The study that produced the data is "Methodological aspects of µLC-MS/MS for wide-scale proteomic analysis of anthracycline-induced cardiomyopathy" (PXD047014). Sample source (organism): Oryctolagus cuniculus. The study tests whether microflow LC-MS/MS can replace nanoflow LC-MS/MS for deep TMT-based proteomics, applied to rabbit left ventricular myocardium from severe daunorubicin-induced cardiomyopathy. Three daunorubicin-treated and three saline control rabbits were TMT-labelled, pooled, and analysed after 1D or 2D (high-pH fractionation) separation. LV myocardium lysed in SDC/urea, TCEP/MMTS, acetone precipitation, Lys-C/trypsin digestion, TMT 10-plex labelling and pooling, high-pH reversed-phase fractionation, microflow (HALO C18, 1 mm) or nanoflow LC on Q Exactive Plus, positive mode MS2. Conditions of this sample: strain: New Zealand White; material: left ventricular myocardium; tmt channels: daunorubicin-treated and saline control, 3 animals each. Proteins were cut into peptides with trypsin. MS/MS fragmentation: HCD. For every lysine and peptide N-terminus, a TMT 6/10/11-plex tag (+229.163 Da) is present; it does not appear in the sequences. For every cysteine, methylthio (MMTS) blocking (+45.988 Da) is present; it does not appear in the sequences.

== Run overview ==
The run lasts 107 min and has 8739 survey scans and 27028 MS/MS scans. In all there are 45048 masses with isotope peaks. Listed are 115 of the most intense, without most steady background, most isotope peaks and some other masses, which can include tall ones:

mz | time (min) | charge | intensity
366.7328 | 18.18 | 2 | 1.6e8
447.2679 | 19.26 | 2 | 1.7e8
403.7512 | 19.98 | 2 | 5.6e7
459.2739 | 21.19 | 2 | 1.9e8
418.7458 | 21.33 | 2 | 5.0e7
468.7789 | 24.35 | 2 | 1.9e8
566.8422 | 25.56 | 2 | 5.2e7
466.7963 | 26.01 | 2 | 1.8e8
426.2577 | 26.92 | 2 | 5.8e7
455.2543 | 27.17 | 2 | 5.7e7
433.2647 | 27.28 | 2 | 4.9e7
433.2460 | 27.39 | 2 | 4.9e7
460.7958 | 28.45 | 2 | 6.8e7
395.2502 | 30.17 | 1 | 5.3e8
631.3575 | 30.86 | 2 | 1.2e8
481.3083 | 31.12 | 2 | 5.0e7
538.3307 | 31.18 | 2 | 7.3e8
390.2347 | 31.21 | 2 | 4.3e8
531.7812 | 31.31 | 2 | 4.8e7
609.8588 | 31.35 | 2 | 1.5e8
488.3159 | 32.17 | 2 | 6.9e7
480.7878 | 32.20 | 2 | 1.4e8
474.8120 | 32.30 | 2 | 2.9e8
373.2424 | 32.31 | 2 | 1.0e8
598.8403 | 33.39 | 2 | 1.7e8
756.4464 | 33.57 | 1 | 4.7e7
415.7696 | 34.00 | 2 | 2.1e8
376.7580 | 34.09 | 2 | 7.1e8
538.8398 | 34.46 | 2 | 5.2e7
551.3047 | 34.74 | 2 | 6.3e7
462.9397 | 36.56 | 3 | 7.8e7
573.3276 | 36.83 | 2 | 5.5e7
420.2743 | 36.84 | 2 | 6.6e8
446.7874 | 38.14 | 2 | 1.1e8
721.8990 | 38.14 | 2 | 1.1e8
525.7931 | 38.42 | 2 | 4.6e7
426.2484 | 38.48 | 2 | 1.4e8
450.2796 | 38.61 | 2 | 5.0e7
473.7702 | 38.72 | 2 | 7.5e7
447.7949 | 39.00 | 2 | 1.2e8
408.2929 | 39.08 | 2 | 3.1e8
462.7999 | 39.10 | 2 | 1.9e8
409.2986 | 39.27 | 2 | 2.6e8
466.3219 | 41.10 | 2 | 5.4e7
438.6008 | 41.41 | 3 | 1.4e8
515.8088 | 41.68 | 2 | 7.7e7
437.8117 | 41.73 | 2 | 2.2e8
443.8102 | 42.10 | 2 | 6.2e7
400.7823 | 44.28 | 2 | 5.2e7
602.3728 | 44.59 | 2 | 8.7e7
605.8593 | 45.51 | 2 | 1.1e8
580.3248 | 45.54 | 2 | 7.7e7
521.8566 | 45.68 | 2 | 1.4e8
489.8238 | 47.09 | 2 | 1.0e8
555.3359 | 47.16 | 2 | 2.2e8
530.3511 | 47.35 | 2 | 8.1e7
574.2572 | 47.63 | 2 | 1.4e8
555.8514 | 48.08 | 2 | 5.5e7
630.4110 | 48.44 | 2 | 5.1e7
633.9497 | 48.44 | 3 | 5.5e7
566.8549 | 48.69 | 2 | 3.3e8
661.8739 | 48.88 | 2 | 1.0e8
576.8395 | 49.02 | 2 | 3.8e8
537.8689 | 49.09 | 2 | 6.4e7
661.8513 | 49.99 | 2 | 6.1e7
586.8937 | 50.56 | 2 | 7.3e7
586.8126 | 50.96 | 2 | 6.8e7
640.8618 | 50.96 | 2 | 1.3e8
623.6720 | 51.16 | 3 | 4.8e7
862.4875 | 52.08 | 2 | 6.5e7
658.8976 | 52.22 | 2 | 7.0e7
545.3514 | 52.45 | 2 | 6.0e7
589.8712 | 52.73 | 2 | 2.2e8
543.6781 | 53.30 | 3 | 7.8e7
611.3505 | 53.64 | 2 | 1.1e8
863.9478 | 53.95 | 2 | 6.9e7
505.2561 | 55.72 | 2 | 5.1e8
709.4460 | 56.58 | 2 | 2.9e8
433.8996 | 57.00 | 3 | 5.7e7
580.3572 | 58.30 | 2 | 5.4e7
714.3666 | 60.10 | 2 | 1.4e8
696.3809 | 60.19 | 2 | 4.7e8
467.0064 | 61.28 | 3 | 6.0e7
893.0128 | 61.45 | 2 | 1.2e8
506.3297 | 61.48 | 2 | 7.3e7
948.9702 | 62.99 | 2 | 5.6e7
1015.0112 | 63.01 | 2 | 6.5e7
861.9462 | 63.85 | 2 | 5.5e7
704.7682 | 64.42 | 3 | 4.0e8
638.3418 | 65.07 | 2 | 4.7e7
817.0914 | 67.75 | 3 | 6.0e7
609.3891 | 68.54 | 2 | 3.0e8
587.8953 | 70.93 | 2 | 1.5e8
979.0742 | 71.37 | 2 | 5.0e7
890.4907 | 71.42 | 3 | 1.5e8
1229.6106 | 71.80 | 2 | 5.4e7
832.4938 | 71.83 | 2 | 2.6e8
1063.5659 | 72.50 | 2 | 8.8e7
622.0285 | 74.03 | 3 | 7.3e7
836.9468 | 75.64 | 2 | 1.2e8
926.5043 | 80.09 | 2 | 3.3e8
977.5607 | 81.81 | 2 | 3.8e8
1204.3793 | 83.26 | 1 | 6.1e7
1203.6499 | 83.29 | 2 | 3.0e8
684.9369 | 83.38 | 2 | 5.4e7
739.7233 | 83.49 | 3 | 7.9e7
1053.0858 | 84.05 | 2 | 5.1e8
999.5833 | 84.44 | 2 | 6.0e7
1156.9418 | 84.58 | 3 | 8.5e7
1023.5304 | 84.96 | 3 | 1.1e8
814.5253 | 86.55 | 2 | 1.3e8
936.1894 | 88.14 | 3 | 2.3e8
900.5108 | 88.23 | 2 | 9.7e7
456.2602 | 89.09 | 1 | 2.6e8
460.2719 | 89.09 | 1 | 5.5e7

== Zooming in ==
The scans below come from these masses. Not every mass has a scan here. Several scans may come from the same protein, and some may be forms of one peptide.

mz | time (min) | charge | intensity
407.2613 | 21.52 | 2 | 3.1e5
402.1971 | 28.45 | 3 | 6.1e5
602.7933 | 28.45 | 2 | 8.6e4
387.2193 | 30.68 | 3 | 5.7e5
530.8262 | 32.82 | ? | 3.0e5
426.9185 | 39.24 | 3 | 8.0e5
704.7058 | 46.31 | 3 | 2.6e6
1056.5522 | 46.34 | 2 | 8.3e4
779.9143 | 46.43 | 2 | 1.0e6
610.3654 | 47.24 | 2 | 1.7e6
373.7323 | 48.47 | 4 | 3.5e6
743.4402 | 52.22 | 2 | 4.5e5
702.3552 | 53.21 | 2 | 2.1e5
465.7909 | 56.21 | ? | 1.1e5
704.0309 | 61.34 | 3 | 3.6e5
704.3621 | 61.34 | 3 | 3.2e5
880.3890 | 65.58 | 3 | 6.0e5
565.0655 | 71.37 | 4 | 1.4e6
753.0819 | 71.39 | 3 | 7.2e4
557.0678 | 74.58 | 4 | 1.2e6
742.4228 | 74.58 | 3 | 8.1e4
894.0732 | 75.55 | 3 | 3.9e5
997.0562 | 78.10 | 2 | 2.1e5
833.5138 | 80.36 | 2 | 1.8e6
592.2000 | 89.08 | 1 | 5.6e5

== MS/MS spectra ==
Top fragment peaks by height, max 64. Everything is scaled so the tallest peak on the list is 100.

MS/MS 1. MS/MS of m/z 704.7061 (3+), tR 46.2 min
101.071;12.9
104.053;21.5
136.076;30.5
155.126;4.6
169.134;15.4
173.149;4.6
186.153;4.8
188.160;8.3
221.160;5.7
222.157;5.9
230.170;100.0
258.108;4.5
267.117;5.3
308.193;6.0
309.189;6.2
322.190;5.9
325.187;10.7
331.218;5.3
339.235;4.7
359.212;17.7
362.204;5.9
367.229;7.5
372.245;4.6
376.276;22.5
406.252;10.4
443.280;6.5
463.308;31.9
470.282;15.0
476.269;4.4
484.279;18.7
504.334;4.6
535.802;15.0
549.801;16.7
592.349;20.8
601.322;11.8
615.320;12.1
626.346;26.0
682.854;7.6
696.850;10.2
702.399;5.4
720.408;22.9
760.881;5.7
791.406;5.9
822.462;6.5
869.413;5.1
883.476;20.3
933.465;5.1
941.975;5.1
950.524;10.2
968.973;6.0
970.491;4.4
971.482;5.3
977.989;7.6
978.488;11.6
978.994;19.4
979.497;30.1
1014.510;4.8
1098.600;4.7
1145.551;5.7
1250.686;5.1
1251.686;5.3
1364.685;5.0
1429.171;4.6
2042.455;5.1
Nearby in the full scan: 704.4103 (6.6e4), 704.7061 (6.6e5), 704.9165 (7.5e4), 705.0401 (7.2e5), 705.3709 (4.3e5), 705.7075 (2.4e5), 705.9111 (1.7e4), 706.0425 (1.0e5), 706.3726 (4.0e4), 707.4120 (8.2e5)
First choice: EQRPVQMMYQESK (confidence 0.99)
Protein: Serpin family B member 9 (SERPINB9, G1SN70)
Peak annotations: immonium Q 101.07 | immonium M 104.05 | immonium Y 136.08 | tag ion 230.17 | internal QE 258.11 | b3++ 322.19 | internal PVQ 325.19 | a1 331.22 | b1 359.21 | b4-NH3++ 362.20 | y1 376.28 | y2 463.31 | b6++ 484.28 | b7++ 549.80 | y3 592.35 | b8++ 615.32 | b3-NH3 626.35 | b9++ 696.85 | y4-H2O 702.40 | y4 720.41 | b10++ 760.88 | b5-NH3 822.46 | y5 883.48 | b6-NH3 950.52 | y6 1014.51 | b7 1098.60 | y7 1145.55

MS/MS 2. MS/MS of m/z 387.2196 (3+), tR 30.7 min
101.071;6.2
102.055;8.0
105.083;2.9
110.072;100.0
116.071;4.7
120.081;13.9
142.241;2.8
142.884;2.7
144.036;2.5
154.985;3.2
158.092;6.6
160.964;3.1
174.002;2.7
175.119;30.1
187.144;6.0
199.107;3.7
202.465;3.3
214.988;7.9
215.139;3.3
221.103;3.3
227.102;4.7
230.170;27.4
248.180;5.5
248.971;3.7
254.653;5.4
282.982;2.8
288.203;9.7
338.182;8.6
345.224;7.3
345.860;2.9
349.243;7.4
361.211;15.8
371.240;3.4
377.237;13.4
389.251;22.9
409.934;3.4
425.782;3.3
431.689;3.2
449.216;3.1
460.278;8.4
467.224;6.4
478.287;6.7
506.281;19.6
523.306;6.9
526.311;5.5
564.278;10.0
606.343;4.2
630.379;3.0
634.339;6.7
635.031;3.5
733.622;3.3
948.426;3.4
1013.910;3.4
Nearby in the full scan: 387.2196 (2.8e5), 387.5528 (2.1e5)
First choice: FEQHTIR (confidence 0.98)
Protein: Mitofusin 1 (MFN1, A0A5F9CX76)
Peak annotations: immonium Q 101.07 | immonium E 102.06 | immonium H 110.07 | immonium F 120.08 | y1-NH3 158.09 | y1 175.12 | internal TI-CO 187.14 | internal TI 215.14 | tag ion 230.17 | y4-H2O++ 254.65 | y2 288.20 | a1 349.24 | y3-H2O 371.24 | b1 377.24 | y3 389.25 | a2 478.29 | b2 506.28 | y4 526.31 | a3 606.34 | b3 634.34

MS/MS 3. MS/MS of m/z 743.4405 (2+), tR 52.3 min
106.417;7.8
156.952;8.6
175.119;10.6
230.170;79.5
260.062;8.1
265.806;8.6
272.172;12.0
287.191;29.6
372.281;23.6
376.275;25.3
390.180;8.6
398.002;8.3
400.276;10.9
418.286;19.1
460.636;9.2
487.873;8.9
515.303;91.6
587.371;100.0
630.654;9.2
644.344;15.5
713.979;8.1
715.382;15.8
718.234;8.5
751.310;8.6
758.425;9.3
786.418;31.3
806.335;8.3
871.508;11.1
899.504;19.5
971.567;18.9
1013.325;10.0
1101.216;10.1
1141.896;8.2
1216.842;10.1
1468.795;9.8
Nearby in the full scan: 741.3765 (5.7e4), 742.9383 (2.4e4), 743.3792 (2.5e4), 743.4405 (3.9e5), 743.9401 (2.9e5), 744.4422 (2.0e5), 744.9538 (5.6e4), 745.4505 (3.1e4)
First choice: GLN[Deamidated]EAAIPNK (confidence 0.99)
Protein: Myomesin-1 (MYOM1, A0A5F9D6W1)
Peak annotations: tag ion 230.17 | b1 287.19 | a2 372.28 | y1 376.28 | b2 400.28 | b3 515.30 | y3 587.37 | b4 644.34 | b5 715.38 | a6 758.43 | b6 786.42 | a7 871.51 | b7 899.50 | y7 971.57

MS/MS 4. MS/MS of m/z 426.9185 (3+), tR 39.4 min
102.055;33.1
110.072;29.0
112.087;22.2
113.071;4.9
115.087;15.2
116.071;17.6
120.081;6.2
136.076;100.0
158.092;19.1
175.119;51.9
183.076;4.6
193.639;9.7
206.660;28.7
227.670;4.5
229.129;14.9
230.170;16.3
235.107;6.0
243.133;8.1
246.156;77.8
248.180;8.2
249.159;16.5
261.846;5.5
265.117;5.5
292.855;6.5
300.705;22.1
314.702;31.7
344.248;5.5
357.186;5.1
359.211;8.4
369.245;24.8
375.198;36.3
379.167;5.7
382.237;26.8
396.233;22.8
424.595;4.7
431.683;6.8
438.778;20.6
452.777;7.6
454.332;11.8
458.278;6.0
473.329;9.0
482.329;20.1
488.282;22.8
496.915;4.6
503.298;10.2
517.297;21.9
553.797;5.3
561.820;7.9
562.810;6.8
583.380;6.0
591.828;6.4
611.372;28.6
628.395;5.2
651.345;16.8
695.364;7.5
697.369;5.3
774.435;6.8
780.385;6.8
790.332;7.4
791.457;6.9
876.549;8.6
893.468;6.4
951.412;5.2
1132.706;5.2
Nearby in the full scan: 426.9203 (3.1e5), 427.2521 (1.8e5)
First choice: RIEYIEAR (confidence 0.99)
Protein: Protein BRICK1 (BRK1, A0A5F9C4F5)
Peak annotations: immonium E 102.06 | immonium R-NH3 112.09 | immonium Y 136.08 | y1-NH3 158.09 | y1 175.12 | b1++ 193.64 | y2-NH3 229.13 | tag ion 230.17 | internal IE 243.13 | y2 246.16 | b3++ 314.70 | y3-H2O 357.19 | y3 375.20 | b4++ 396.23 | b5++ 452.78 | b2-NH3 482.33 | y4 488.28 | b6++ 517.30 | b3-NH3 611.37 | b3 628.40 | y5 651.35 | b4-NH3 774.44 | y6 780.39 | b4 791.46 | y7 893.47

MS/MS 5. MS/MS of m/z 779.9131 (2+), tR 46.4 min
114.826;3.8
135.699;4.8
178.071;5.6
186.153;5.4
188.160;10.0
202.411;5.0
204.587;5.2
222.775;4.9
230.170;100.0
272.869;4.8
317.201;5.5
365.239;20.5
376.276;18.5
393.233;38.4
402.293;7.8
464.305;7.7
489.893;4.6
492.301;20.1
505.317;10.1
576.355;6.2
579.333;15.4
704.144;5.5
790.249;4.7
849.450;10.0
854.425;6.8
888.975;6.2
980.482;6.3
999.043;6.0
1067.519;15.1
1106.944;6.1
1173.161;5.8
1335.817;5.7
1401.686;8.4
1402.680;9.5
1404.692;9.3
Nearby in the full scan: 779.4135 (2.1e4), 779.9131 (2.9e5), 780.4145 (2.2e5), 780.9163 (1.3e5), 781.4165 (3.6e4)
First choice: YVSMGSEAEK (confidence 0.99)
Protein: Leucyl-cystinyl aminopeptidase (LNPEP, G1SFU4)
Peak annotations: tag ion 230.17 | a1 365.24 | y1 376.28 | b1 393.23 | a2 464.31 | b2 492.30 | y2 505.32 | y3 576.36 | b3 579.33 | y6 849.45 | b6 854.43 | y7 980.48 | y8 1067.52

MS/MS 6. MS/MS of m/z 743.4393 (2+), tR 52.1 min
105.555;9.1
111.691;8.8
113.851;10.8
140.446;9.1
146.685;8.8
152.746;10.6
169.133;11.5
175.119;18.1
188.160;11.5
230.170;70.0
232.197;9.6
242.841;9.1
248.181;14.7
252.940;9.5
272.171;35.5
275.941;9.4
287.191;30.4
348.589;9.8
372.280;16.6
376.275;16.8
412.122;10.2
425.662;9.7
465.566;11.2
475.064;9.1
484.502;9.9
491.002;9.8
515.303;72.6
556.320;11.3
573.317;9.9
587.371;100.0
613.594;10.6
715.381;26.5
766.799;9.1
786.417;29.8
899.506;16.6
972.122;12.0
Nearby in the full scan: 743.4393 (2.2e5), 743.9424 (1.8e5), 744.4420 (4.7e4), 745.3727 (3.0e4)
The same precursor as scan 3 and at about the same time. The peaks in common include scan 3's b1, b3, b5, b6, b7, y1 and y3.
First choice: GLN[Deamidated]EAAIPNK (confidence 0.98)
Protein: Myomesin-1 (MYOM1, A0A5F9D6W1)
Peak annotations: tag ion 230.17 | b1 287.19 | a2 372.28 | y1 376.28 | b3 515.30 | y3 587.37 | b5 715.38 | b6 786.42 | b7 899.51

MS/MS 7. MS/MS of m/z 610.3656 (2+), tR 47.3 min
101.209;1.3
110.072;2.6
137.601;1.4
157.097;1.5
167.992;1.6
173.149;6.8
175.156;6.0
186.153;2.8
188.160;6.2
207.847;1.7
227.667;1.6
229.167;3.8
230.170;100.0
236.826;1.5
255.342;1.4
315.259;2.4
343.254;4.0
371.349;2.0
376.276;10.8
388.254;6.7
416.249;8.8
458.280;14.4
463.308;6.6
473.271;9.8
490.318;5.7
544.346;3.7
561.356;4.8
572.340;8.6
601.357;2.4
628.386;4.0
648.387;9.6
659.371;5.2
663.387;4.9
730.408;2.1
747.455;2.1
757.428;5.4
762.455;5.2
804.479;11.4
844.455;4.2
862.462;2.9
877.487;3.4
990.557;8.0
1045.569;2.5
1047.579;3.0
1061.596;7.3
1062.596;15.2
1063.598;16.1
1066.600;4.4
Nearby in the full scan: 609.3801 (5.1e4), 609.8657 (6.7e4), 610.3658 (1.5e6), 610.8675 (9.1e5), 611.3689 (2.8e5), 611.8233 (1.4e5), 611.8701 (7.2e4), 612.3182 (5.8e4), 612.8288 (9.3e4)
First choice: WGVSANK (confidence 0.99)
Protein: Bifunctional glutamate/proline--tRNA ligase (EPRS1, G1T2I4)
Peak annotations: tag ion 230.17 | y1 376.28 | a1 388.25 | b1 416.25 | b2 473.27 | y2 490.32 | a3 544.35 | y3 561.36 | b3 572.34 | precursor-H2O++ 601.36 | y4 648.39 | b4 659.37 | b5 730.41 | y5 747.46 | y6 804.48 | b6 844.46

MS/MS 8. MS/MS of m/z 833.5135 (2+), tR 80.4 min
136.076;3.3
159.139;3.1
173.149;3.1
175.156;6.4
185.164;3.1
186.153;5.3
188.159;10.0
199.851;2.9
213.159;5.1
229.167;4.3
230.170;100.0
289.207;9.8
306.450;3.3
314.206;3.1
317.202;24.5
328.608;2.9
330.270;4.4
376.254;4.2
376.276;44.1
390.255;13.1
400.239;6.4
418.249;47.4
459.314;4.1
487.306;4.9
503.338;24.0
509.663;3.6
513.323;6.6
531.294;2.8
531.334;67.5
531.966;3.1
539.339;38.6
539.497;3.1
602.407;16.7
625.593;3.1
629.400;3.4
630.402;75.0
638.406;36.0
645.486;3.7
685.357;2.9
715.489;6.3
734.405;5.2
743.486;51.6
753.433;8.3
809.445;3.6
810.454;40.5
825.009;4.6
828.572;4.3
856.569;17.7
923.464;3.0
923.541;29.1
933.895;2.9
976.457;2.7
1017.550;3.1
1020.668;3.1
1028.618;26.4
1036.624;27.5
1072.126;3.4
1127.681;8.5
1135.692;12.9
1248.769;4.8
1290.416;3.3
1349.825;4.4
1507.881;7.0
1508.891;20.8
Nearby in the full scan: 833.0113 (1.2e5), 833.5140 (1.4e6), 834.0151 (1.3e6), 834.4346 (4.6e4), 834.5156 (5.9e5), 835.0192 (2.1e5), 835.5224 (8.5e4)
First choice: STLVLLGDVYK (confidence 0.99)
Protein: Myomesin-1 (MYOM1, A0A5F9D6W1)
Peak annotations: immonium Y 136.08 | internal LV-CO 185.16 | internal LV 213.16 | tag ion 230.17 | a1 289.21 | internal TLV 314.21 | b1 317.20 | y1 376.28 | a2 390.26 | b2-H2O 400.24 | b2 418.25 | a3 503.34 | b3-H2O 513.32 | b3 531.33 | y2 539.34 | a4 602.41 | b4 630.40 | y3 638.41 | a5 715.49 | b5 743.49 | y4 753.43 | y5 810.45 | a6 828.57 | b6 856.57 | y6 923.54 | b8 1028.62 | y7 1036.62 | b9 1127.68 | y8 1135.69 | y9 1248.77 | y10 1349.83

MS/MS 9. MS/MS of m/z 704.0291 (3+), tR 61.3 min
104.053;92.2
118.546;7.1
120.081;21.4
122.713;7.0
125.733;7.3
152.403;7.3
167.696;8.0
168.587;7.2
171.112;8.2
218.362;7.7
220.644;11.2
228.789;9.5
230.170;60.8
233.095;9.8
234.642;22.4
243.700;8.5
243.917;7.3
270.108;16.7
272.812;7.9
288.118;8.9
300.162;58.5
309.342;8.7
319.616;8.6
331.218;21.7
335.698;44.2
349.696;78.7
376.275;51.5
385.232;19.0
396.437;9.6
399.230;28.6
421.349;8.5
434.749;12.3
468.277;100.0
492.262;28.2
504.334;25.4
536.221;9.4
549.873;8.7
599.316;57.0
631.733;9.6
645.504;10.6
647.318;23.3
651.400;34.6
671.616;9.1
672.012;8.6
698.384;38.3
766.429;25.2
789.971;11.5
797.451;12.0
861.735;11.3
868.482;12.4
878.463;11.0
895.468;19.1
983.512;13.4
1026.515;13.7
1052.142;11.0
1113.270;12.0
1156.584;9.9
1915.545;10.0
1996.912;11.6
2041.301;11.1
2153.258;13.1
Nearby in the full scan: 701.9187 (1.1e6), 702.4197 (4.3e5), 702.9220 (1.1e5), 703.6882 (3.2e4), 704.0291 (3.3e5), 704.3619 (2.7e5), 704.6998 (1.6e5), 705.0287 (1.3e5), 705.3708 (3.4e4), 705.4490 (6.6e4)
First choice: THMVVADTMEDFQK (confidence 0.99)
Protein: Bifunctional glutamate/proline--tRNA ligase (EPRS1, G1T2I4)
Peak annotations: immonium M 104.05 | immonium F 120.08 | internal VA 171.11 | tag ion 230.17 | internal TM 233.10 | b2++ 234.64 | internal ADT-H2O 270.11 | internal ADT 288.12 | b3++ 300.16 | b1 331.22 | b4++ 349.70 | y1 376.28 | b5++ 399.23 | b6++ 434.75 | b2 468.28 | b7++ 492.26 | y2 504.33 | b3 599.32 | y3 651.40 | b4 698.38 | y4 766.43 | b5 797.45 | b6 868.48 | y5 895.47 | b7 983.51 | y6 1026.52

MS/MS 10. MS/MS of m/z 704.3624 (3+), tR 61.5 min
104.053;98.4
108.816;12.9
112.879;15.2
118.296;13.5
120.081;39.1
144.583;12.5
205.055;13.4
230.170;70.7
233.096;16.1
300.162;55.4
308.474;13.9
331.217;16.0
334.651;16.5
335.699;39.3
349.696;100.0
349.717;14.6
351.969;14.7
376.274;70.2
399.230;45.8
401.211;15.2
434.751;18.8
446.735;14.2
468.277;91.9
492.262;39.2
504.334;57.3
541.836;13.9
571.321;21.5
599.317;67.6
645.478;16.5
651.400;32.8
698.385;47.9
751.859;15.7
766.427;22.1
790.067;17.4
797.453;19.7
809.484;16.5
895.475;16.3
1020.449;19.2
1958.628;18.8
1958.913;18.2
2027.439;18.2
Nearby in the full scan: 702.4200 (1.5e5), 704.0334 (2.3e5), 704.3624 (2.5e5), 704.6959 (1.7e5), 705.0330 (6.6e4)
First choice: THMVVADTMEDFQK via the M+1 peak (confidence 0.99)
Protein: Bifunctional glutamate/proline--tRNA ligase (EPRS1, G1T2I4)
Peak annotations: immonium M 104.05 | immonium F 120.08 | tag ion 230.17 | internal TM 233.10 | b3++ 300.16 | b1 331.22 | b4++ 349.70 | y1 376.27 | b5++ 399.23 | b6++ 434.75 | b2 468.28 | b7++ 492.26 | y2 504.33 | a3 571.32 | b3 599.32 | y3 651.40 | b4 698.39 | y4 766.43 | b5 797.45 | y5 895.48

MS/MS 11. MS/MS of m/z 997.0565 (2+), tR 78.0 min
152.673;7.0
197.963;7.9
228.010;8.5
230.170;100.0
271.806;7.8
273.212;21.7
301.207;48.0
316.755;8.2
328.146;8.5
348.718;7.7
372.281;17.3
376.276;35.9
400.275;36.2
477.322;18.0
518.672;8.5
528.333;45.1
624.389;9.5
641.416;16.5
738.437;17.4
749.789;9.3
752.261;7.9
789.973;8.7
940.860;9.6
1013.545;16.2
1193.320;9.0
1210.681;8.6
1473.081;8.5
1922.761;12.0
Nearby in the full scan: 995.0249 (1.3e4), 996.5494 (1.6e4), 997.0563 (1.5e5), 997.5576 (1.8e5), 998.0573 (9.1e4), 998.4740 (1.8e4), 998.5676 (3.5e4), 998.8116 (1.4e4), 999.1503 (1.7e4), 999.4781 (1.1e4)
First choice: AVQLENELENFTK (confidence 0.99)
Protein: Mitofusin 1 (MFN1, A0A5F9CX76)
Peak annotations: tag ion 230.17 | a1 273.21 | b1 301.21 | a2 372.28 | y1 376.28 | b2 400.28 | y2 477.32 | b3 528.33 | y3 624.39 | b4 641.42 | y4 738.44 | b7 1013.55

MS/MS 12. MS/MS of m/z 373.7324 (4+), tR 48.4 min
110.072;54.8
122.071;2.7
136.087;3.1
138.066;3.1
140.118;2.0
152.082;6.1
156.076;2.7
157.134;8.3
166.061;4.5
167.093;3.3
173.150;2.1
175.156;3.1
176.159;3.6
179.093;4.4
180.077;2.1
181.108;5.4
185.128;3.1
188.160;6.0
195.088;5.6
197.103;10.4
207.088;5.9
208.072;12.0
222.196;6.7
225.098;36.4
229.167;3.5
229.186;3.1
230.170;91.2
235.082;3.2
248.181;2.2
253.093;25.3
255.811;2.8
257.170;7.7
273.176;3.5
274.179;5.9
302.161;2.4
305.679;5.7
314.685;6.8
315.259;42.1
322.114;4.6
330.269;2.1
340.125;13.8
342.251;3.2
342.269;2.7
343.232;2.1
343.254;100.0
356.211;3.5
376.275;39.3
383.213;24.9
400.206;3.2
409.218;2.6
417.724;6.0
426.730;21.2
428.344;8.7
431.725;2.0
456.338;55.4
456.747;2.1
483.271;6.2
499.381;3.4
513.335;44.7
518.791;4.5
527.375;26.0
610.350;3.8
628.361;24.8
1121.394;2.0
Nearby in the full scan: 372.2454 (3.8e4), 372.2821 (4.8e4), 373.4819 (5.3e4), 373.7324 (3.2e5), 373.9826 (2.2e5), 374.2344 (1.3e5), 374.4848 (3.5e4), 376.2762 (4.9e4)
First choice: LLALSHDHK (confidence 0.99)
Protein: Myomesin-1 (MYOM1, A0A5F9D6W1)
Peak annotations: immonium H 110.07 | internal LA-CO 157.13 | internal LA 185.13 | internal SH-CO 197.10 | internal SH-H2O 207.09 | internal SH 225.10 | tag ion 230.17 | internal HD 253.09 | y4+++ 255.81 | y2++ 257.17 | y3-H2O++ 305.68 | y3++ 314.69 | a1 315.26 | internal SHD-H2O 322.11 | internal SHD 340.13 | b1 343.25 | y1 376.28 | y4++ 383.21 | internal ALSH 409.22 | y5-H2O++ 417.72 | y5++ 426.73 | a2 428.34 | b2 456.34 | y6++ 483.27 | a3 499.38 | y2 513.34 | y7++ 518.79 | b3 527.38 | y3-H2O 610.35 | y3 628.36

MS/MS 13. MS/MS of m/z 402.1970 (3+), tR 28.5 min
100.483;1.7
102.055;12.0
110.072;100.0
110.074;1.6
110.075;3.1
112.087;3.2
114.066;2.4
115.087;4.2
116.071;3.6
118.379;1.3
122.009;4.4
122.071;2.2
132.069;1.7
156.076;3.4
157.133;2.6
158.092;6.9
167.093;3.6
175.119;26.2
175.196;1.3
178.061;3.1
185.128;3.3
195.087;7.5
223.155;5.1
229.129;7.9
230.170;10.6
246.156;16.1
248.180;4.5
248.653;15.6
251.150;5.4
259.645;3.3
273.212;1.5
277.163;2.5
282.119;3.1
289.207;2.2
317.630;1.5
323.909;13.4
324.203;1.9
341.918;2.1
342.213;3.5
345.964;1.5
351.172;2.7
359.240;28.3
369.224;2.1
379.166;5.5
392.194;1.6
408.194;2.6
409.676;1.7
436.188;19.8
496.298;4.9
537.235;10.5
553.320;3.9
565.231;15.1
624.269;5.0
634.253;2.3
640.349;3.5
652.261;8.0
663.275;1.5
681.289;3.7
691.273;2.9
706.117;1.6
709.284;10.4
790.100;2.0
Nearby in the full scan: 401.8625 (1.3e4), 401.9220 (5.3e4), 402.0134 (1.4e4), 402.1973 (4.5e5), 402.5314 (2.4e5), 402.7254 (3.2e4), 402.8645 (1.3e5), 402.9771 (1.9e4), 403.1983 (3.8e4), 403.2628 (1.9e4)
First choice: CGESGHLAR (confidence 0.99)
Protein: CCHC-type zinc finger nucleic acid binding protein (CNBP, A0A5F9CAK9)
Peak annotations: immonium E 102.06 | immonium H 110.07 | immonium R-NH3 112.09 | internal LA-CO 157.13 | y1-NH3 158.09 | internal GH-CO 167.09 | y1 175.12 | internal LA 185.13 | internal GH 195.09 | internal HL-CO 223.16 | y2-NH3 229.13 | tag ion 230.17 | y2 246.16 | y4++ 248.65 | internal HL 251.15 | y5++ 277.16 | internal SGH 282.12 | y3-NH3 342.21 | a1 351.17 | y3 359.24 | b1 379.17 | a2 408.19 | b2 436.19 | y4 496.30 | a3 537.24 | y5 553.32 | b3 565.23 | a4 624.27 | b4-H2O 634.25 | y6 640.35 | b4 652.26 | a5 681.29 | b5-H2O 691.27 | b5 709.28

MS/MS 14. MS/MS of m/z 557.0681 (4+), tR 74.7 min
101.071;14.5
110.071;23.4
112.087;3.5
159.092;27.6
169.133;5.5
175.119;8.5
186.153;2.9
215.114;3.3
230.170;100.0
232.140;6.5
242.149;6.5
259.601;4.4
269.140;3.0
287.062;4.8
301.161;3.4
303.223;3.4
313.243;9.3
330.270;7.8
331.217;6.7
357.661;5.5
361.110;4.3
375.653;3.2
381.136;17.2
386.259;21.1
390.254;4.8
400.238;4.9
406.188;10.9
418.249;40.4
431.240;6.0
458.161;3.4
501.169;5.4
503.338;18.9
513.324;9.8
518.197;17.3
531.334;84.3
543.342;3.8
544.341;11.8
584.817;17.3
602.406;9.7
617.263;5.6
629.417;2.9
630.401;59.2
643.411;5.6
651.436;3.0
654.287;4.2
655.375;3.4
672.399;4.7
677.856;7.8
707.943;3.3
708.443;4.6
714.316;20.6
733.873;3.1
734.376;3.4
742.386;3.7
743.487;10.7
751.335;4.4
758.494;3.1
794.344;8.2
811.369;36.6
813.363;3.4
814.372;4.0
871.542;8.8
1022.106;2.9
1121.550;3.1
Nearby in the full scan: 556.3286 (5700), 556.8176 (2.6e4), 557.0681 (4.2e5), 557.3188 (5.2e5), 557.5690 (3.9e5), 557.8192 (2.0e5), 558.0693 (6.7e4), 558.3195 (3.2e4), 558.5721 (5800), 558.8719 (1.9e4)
First choice: TSLVLQWKPPVHCGR (confidence 0.99)
Protein: Myomesin-1 (MYOM1, A0A5F9D6W1)
Peak annotations: immonium Q 101.07 | immonium H 110.07 | immonium R-NH3 112.09 | immonium W 159.09 | y1 175.12 | y2-NH3 215.11 | tag ion 230.17 | y2 232.14 | internal LQ 242.15 | y4++ 259.60 | internal HC 287.06 | a1 303.22 | b1 331.22 | y6++ 357.66 | y3 381.14 | a2 390.25 | b2-H2O 400.24 | y7++ 406.19 | b2 418.25 | internal PPVH 431.24 | y4-NH3 501.17 | a3 503.34 | b3-H2O 513.32 | y4 518.20 | b3 531.33 | internal WK 544.34 | y8++ 584.82 | a4 602.41 | y5 617.26 | b4 630.40 | internal KPPV 651.44 | internal QWK 672.40 | y9++ 677.86 | b8++ 707.94 | b8++ 13C 708.44 | y6 714.32 | b5 743.49 | y7-NH3 794.34 | y7 811.37 | b6 871.54

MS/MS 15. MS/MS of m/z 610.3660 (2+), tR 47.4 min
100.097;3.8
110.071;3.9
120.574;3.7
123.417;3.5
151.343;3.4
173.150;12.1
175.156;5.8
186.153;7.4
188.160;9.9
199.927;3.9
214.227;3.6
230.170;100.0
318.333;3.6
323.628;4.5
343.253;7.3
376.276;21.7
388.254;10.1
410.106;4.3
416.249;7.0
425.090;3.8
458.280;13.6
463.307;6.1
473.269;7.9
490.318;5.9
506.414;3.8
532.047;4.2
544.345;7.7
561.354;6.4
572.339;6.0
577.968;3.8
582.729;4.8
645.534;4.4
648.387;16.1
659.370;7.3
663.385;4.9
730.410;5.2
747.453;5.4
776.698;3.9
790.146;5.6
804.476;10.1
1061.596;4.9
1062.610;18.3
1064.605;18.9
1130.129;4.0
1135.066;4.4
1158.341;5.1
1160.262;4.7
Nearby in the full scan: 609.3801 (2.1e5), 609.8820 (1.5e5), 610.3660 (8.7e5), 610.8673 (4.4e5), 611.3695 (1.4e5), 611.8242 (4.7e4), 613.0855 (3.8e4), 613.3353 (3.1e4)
Same precursor as scan 7 and at about the same time. Shared peaks include scan 7's b4, b5, y1, y2, y3, y4, y5 and y6.
First choice: WGVSANK (confidence 0.99)
Protein: Bifunctional glutamate/proline--tRNA ligase (EPRS1, G1T2I4)
Peak annotations: tag ion 230.17 | y1 376.28 | a1 388.25 | b1 416.25 | b2 473.27 | y2 490.32 | a3 544.35 | y3 561.35 | b3 572.34 | y4 648.39 | b4 659.37 | b5 730.41 | y5 747.45 | y6 804.48

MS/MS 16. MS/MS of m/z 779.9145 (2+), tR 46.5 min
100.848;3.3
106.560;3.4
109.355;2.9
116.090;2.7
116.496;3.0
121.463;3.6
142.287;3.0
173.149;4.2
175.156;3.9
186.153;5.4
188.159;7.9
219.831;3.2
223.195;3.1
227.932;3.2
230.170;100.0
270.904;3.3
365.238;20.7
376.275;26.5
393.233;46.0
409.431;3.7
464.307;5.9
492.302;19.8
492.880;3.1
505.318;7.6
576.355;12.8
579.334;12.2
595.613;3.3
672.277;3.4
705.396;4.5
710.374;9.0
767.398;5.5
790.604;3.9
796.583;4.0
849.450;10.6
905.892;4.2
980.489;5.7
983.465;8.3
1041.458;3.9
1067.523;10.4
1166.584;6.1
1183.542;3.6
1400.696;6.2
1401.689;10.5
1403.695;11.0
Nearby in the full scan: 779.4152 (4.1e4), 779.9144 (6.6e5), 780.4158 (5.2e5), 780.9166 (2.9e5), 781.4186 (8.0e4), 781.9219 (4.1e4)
Same precursor as scan 5 and at about the same time. Shared peaks include that scan's b2, b3, y1, y2, y3, y6, y7 and y8.
First choice: YVSMGSEAEK (confidence 0.99)
Protein: Leucyl-cystinyl aminopeptidase (LNPEP, G1SFU4)
Peak annotations: tag ion 230.17 | a1 365.24 | y1 376.28 | b1 393.23 | a2 464.31 | b2 492.30 | y2 505.32 | y3 576.36 | b3 579.33 | y4 705.40 | b4 710.37 | b5 767.40 | y6 849.45 | y7 980.49 | b7 983.47 | y8 1067.52 | y9 1166.58 | b9 1183.54

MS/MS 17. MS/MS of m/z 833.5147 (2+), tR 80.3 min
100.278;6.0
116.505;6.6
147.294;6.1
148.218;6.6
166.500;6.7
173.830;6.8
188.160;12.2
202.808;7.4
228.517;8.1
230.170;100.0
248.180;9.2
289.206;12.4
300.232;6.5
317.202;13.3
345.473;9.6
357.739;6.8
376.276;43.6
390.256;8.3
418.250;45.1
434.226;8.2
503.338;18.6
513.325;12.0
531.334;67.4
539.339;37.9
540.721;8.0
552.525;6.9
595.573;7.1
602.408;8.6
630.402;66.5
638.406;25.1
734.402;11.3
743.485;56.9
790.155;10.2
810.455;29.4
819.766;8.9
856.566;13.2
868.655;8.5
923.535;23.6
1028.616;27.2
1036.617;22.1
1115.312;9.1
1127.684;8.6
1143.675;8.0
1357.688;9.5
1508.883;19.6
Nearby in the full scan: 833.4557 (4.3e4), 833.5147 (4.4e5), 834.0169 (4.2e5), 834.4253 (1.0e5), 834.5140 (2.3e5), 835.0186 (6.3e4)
Same precursor as scan 8 and at about the same time. Recurring here: that scan's b8, b9, y1, y2, y3, y5, y6 and y7.
First choice: STLVLLGDVYK (confidence 0.99)
Protein: Myomesin-1 (MYOM1, A0A5F9D6W1)
Peak annotations: tag ion 230.17 | a1 289.21 | b1 317.20 | y1 376.28 | a2 390.26 | b2 418.25 | a3 503.34 | b3-H2O 513.33 | b3 531.33 | y2 539.34 | a4 602.41 | b4 630.40 | y3 638.41 | b5 743.49 | y5 810.46 | b6 856.57 | y6 923.54 | b8 1028.62 | y7 1036.62 | b9 1127.68

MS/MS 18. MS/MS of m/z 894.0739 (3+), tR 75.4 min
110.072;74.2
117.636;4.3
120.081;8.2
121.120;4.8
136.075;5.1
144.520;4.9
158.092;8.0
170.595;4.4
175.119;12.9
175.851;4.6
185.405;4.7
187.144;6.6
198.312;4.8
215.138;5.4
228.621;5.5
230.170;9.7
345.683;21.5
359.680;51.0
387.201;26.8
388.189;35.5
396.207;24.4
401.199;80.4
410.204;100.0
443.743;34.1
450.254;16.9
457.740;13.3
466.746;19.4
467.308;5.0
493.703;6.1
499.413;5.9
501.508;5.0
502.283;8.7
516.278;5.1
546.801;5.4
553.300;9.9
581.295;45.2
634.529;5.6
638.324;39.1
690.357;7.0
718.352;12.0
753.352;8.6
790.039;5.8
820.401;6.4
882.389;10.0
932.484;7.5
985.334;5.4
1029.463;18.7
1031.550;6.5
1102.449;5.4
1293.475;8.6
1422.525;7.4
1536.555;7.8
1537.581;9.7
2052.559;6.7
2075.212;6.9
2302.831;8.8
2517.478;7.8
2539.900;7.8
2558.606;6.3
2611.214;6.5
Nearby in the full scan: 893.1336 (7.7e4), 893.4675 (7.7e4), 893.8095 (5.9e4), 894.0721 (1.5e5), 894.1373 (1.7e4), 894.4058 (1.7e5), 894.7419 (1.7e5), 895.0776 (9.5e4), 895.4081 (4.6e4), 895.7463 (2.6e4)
First choice: YGMHTLVINECDFEDTAQYR (confidence 0.99)
Protein: Myomesin-1 (MYOM1, A0A5F9D6W1)
Peak annotations: immonium H 110.07 | immonium F 120.08 | immonium Y 136.08 | y1-NH3 158.09 | y1 175.12 | internal TL-CO 187.14 | internal TL 215.14 | tag ion 230.17 | b4++ 359.68 | b5-H2O++ 401.20 | b5++ 410.20 | b2 450.25 | b6-H2O++ 457.74 | b6++ 466.75 | b7++ 516.28 | a3 553.30 | b3 581.30 | y5 638.32 | a4 690.36 | b4 718.35 | y6 753.35 | y7 882.39 | b6 932.48 | y8 1029.46 | b7 1031.55 | y10 1293.48 | y11 1422.53 | y12 1536.56

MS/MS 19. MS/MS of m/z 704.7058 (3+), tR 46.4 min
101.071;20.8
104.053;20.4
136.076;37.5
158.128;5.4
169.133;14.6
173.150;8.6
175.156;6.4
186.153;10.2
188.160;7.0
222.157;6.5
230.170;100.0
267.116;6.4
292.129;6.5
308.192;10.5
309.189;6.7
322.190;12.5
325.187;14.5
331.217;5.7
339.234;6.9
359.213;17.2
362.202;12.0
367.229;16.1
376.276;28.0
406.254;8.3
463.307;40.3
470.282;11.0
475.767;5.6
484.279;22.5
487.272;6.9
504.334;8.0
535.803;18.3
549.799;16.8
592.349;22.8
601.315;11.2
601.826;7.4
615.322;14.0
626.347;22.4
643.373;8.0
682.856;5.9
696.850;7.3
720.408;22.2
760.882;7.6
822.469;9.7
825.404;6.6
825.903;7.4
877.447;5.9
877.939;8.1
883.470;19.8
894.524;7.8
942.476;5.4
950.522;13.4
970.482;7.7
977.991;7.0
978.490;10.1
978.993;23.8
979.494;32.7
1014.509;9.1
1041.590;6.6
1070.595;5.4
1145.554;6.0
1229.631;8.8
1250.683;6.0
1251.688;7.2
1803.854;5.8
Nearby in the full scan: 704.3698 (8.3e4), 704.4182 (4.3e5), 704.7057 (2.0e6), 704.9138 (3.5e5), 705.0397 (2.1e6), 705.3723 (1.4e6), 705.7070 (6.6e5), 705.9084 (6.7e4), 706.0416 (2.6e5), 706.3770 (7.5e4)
The same precursor as scan 1 and at about the same time. Recurring here: scan 1's b10++, y1, y2, y3, y4, y5, y6 and y7.
First choice: EQRPVQMMYQESK (confidence 0.99)
Protein: Serpin family B member 9 (SERPINB9, G1SN70)
Peak annotations: immonium Q 101.07 | immonium M 104.05 | immonium Y 136.08 | tag ion 230.17 | internal YQ 292.13 | b3++ 322.19 | internal PVQ 325.19 | a1 331.22 | b1 359.21 | b4-NH3++ 362.20 | y1 376.28 | y2 463.31 | b6-NH3++ 475.77 | b6++ 484.28 | b2 487.27 | b7++ 549.80 | y3 592.35 | b8++ 615.32 | b3-NH3 626.35 | b3 643.37 | b9++ 696.85 | y4 720.41 | b10++ 760.88 | b5-NH3 822.47 | b11++ 825.40 | b11++ 13C 825.90 | y12++ 877.45 | y5 883.47 | b6-NH3 950.52 | y6 1014.51 | y7 1145.55 | b8 1229.63

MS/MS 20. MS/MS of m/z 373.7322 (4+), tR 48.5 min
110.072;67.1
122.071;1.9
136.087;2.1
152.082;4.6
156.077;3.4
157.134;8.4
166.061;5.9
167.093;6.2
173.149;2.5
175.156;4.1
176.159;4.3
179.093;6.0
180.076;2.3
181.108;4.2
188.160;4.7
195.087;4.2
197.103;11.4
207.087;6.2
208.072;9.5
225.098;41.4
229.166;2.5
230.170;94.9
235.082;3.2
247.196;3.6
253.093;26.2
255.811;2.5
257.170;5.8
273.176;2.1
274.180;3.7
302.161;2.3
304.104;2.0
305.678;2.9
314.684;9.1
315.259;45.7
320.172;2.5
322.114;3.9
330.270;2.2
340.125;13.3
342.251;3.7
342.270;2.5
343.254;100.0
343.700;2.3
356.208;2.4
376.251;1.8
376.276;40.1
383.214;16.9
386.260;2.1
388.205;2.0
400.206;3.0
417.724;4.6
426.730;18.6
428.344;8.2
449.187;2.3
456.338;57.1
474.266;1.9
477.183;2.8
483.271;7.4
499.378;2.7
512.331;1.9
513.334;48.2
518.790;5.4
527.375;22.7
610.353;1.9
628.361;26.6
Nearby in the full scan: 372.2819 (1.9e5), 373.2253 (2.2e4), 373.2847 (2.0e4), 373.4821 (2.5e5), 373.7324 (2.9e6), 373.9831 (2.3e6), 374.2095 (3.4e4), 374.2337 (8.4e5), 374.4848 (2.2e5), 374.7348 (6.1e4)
The same precursor as scan 12 and at about the same time. Shared peaks include that scan's y2++, y3, y3++, y4++, y4+++, y5++, y6++ and y7++.
First choice: LLALSHDHK (confidence 0.99)
Protein: Myomesin-1 (MYOM1, A0A5F9D6W1)
Peak annotations: immonium H 110.07 | internal SH-CO 197.10 | internal SH-H2O 207.09 | internal SH 225.10 | tag ion 230.17 | internal HD 253.09 | y4+++ 255.81 | y2++ 257.17 | y3-H2O++ 305.68 | y3++ 314.68 | a1 315.26 | internal SHD-H2O 322.11 | internal SHD 340.13 | b1 343.25 | y1 376.28 | y4++ 383.21 | y5-H2O++ 417.72 | y5++ 426.73 | a2 428.34 | b2 456.34 | y6-H2O++ 474.27 | internal SHDH 477.18 | y6++ 483.27 | a3 499.38 | y2 513.33 | y7++ 518.79 | b3 527.38 | y3-H2O 610.35 | y3 628.36

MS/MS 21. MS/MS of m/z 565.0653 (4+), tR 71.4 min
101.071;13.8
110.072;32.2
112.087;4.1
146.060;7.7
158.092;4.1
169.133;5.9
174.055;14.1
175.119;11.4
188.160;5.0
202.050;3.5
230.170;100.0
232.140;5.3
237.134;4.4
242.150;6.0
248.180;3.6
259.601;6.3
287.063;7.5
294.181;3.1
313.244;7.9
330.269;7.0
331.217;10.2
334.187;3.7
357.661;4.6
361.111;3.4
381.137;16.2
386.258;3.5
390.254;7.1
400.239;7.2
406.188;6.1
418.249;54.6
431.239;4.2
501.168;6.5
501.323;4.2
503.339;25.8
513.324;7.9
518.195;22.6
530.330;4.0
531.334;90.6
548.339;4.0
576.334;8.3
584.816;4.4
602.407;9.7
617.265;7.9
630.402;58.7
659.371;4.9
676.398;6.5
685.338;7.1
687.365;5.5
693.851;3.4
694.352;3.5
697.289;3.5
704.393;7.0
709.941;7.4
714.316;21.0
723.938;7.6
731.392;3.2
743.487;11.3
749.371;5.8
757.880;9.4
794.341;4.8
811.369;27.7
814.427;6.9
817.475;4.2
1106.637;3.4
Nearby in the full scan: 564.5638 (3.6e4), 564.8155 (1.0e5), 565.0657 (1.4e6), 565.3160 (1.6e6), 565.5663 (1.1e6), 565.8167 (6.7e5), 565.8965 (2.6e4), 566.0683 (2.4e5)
Relative to scan 14, this peptide measures about 31.99 Da heavier. Shared peaks include scan 14's y4, y4++, y5, y6, y6++, y7, y7++ and y8++. Moved by the same mass, divided by the ion's charge: scan 14's b8++ to 723.94, y9++ to 693.85.
First choice: TSLVLQW[Dioxidation]KPPVHCGR (confidence 0.90)
Protein: Myomesin-1 (MYOM1, A0A5F9D6W1)
Peak annotations: immonium Q 101.07 | immonium H 110.07 | immonium R-NH3 112.09 | y1-NH3 158.09 | y1 175.12 | tag ion 230.17 | y2 232.14 | internal VH 237.13 | internal LQ 242.15 | y4++ 259.60 | internal HC 287.06 | internal PPV 294.18 | b1 331.22 | internal PVH 334.19 | y6++ 357.66 | y3 381.14 | a2 390.25 | b2-H2O 400.24 | y7++ 406.19 | b2 418.25 | internal PPVH 431.24 | y4-NH3 501.17 | a3 503.34 | b3-H2O 513.32 | y4 518.20 | b3 531.33 | internal W[Dioxidation]K-CO 548.34 | internal W[Dioxidation]K 576.33 | y8++ 584.82 | a4 602.41 | y5 617.27 | b4 630.40 | y9-NH3++ 685.34 | y9++ 693.85 | y9++ 13C 694.35 | y6-NH3 697.29 | internal QW[Dioxidation]K 704.39 | y6 714.32 | b8++ 723.94 | b5 743.49 | y10-NH3++ 749.37 | y10++ 757.88 | y7-NH3 794.34 | y7 811.37 | y11++ 814.43 | internal LQW[Dioxidation]K 817.48

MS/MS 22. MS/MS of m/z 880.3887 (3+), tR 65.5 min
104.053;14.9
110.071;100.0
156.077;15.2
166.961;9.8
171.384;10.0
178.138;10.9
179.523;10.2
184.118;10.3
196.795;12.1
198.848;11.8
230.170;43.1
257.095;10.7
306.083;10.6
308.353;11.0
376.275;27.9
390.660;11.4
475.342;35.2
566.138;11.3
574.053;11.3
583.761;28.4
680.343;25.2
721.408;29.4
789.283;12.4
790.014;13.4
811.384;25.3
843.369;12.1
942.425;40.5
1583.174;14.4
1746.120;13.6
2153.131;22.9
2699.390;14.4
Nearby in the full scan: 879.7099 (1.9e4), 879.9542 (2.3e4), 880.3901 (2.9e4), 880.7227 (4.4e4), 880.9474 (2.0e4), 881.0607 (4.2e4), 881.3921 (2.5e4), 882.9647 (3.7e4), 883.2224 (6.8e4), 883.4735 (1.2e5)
First choice: TYEGMMHSSCQQEMMDVK (confidence 0.90)
Protein: a variant or close relative of Acyl-protein thioesterase 1 (LYPLA1, A0A5F9CDJ4)
Peak annotations: immonium M 104.05 | immonium H 110.07 | tag ion 230.17 | y1 376.28 | y2 475.34 | b8++ 583.76 | b4 680.34 | y4 721.41 | b5 811.38 | b6 942.43

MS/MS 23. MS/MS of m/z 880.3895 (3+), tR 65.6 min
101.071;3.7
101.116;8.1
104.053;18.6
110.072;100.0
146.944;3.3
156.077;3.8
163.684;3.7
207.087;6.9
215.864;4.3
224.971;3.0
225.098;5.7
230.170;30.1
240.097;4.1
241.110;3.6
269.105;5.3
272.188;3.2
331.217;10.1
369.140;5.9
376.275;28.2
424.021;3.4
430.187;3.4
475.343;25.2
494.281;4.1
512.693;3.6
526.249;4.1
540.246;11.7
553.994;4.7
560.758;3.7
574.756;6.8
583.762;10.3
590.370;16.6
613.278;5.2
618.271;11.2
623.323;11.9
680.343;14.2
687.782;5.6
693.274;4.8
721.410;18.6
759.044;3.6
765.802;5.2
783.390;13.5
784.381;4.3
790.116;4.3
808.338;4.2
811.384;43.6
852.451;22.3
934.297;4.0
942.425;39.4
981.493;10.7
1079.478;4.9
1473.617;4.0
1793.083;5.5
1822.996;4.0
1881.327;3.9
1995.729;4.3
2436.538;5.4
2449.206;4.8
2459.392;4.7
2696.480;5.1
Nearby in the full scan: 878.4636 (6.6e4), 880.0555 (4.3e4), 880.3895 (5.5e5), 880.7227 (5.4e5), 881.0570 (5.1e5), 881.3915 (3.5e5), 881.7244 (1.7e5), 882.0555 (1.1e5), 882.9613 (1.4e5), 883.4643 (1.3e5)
Same precursor as scan 22 and at about the same time. Recurring here: scan 22's b4, b5, b6, b8++, y1, y2 and y4.
First choice: TYEGMMHSSCQQEMMDVK (confidence 0.99)
Protein: a variant or close relative of Acyl-protein thioesterase 1 (LYPLA1, A0A5F9CDJ4)
Peak annotations: immonium Q 101.07 | immonium M 104.05 | immonium H 110.07 | internal HS-H2O 207.09 | internal HS 225.10 | tag ion 230.17 | internal MH-CO 241.11 | internal MH 269.11 | b1 331.22 | y1 376.28 | y2 475.34 | b2 494.28 | b7++ 540.25 | b8-H2O++ 574.76 | b8++ 583.76 | y3 590.37 | b9-H2O++ 618.27 | b3 623.32 | b4 680.34 | y4 721.41 | b11++ 765.80 | a5 783.39 | b5 811.38 | y5 852.45 | b6 942.43 | y6 981.49 | b7 1079.48

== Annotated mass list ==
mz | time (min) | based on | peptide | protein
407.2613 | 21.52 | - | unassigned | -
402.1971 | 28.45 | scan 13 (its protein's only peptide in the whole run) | CGESGHLAR | CNBP (rests on one peptide)
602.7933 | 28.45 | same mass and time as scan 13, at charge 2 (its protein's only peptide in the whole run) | CGESGHLAR | CNBP (rests on one peptide)
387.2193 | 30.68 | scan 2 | FEQHTIR | MFN1
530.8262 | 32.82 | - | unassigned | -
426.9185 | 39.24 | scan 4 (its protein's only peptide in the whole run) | RIEYIEAR | BRK1 (rests on one peptide)
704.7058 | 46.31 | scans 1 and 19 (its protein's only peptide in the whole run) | EQRPVQMMYQESK | SERPINB9 (rests on one peptide)
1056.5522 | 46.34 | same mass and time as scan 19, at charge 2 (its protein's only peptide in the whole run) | EQRPVQMMYQESK | SERPINB9 (rests on one peptide)
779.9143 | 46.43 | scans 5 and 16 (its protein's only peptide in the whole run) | YVSMGSEAEK | LNPEP (rests on one peptide)
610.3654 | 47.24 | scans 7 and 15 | WGVSANK | EPRS1
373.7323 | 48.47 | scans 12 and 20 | LLALSHDHK | MYOM1
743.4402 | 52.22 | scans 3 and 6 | GLN[Deamidated]EAAIPNK | MYOM1
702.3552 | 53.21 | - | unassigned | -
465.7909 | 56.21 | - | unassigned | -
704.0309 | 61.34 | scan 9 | THMVVADTMEDFQK | EPRS1
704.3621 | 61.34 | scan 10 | THMVVADTMEDFQK via the M+1 peak | EPRS1
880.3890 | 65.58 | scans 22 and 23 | TYEGMMHSSCQQEMMDVK | a variant or close relative of LYPLA1
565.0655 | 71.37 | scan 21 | TSLVLQW[Dioxidation]KPPVHCGR | MYOM1
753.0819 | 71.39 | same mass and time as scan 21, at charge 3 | TSLVLQW[Dioxidation]KPPVHCGR | MYOM1
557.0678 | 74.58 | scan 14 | TSLVLQWKPPVHCGR | MYOM1
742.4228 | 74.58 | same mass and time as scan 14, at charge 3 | TSLVLQWKPPVHCGR | MYOM1
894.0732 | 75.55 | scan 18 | YGMHTLVINECDFEDTAQYR | MYOM1
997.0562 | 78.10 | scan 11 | AVQLENELENFTK | MFN1
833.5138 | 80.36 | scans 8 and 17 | STLVLLGDVYK | MYOM1
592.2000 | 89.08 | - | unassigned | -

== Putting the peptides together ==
- Scans 2 and 11: 2 peptides of Mitofusin 1 (MFN1, A0A5F9CX76). These scans cover residues 401-407 and 783-795 of its 806 residues.
- Scans 3, 6, 8, 12, 14, 17, 18, 20 and 21: 5 peptides of Myomesin-1 (MYOM1, A0A5F9D6W1). These scans cover residues 355-374, 1076-1090, 1112-1121, 1255-1263 and 1352-1362 of its 1704 residues.
- Scans 7, 9, 10 and 15: 2 peptides of Bifunctional glutamate/proline--tRNA ligase (EPRS1, G1T2I4). These scans cover residues 167-173 and 1357-1370 of its 1447 residues.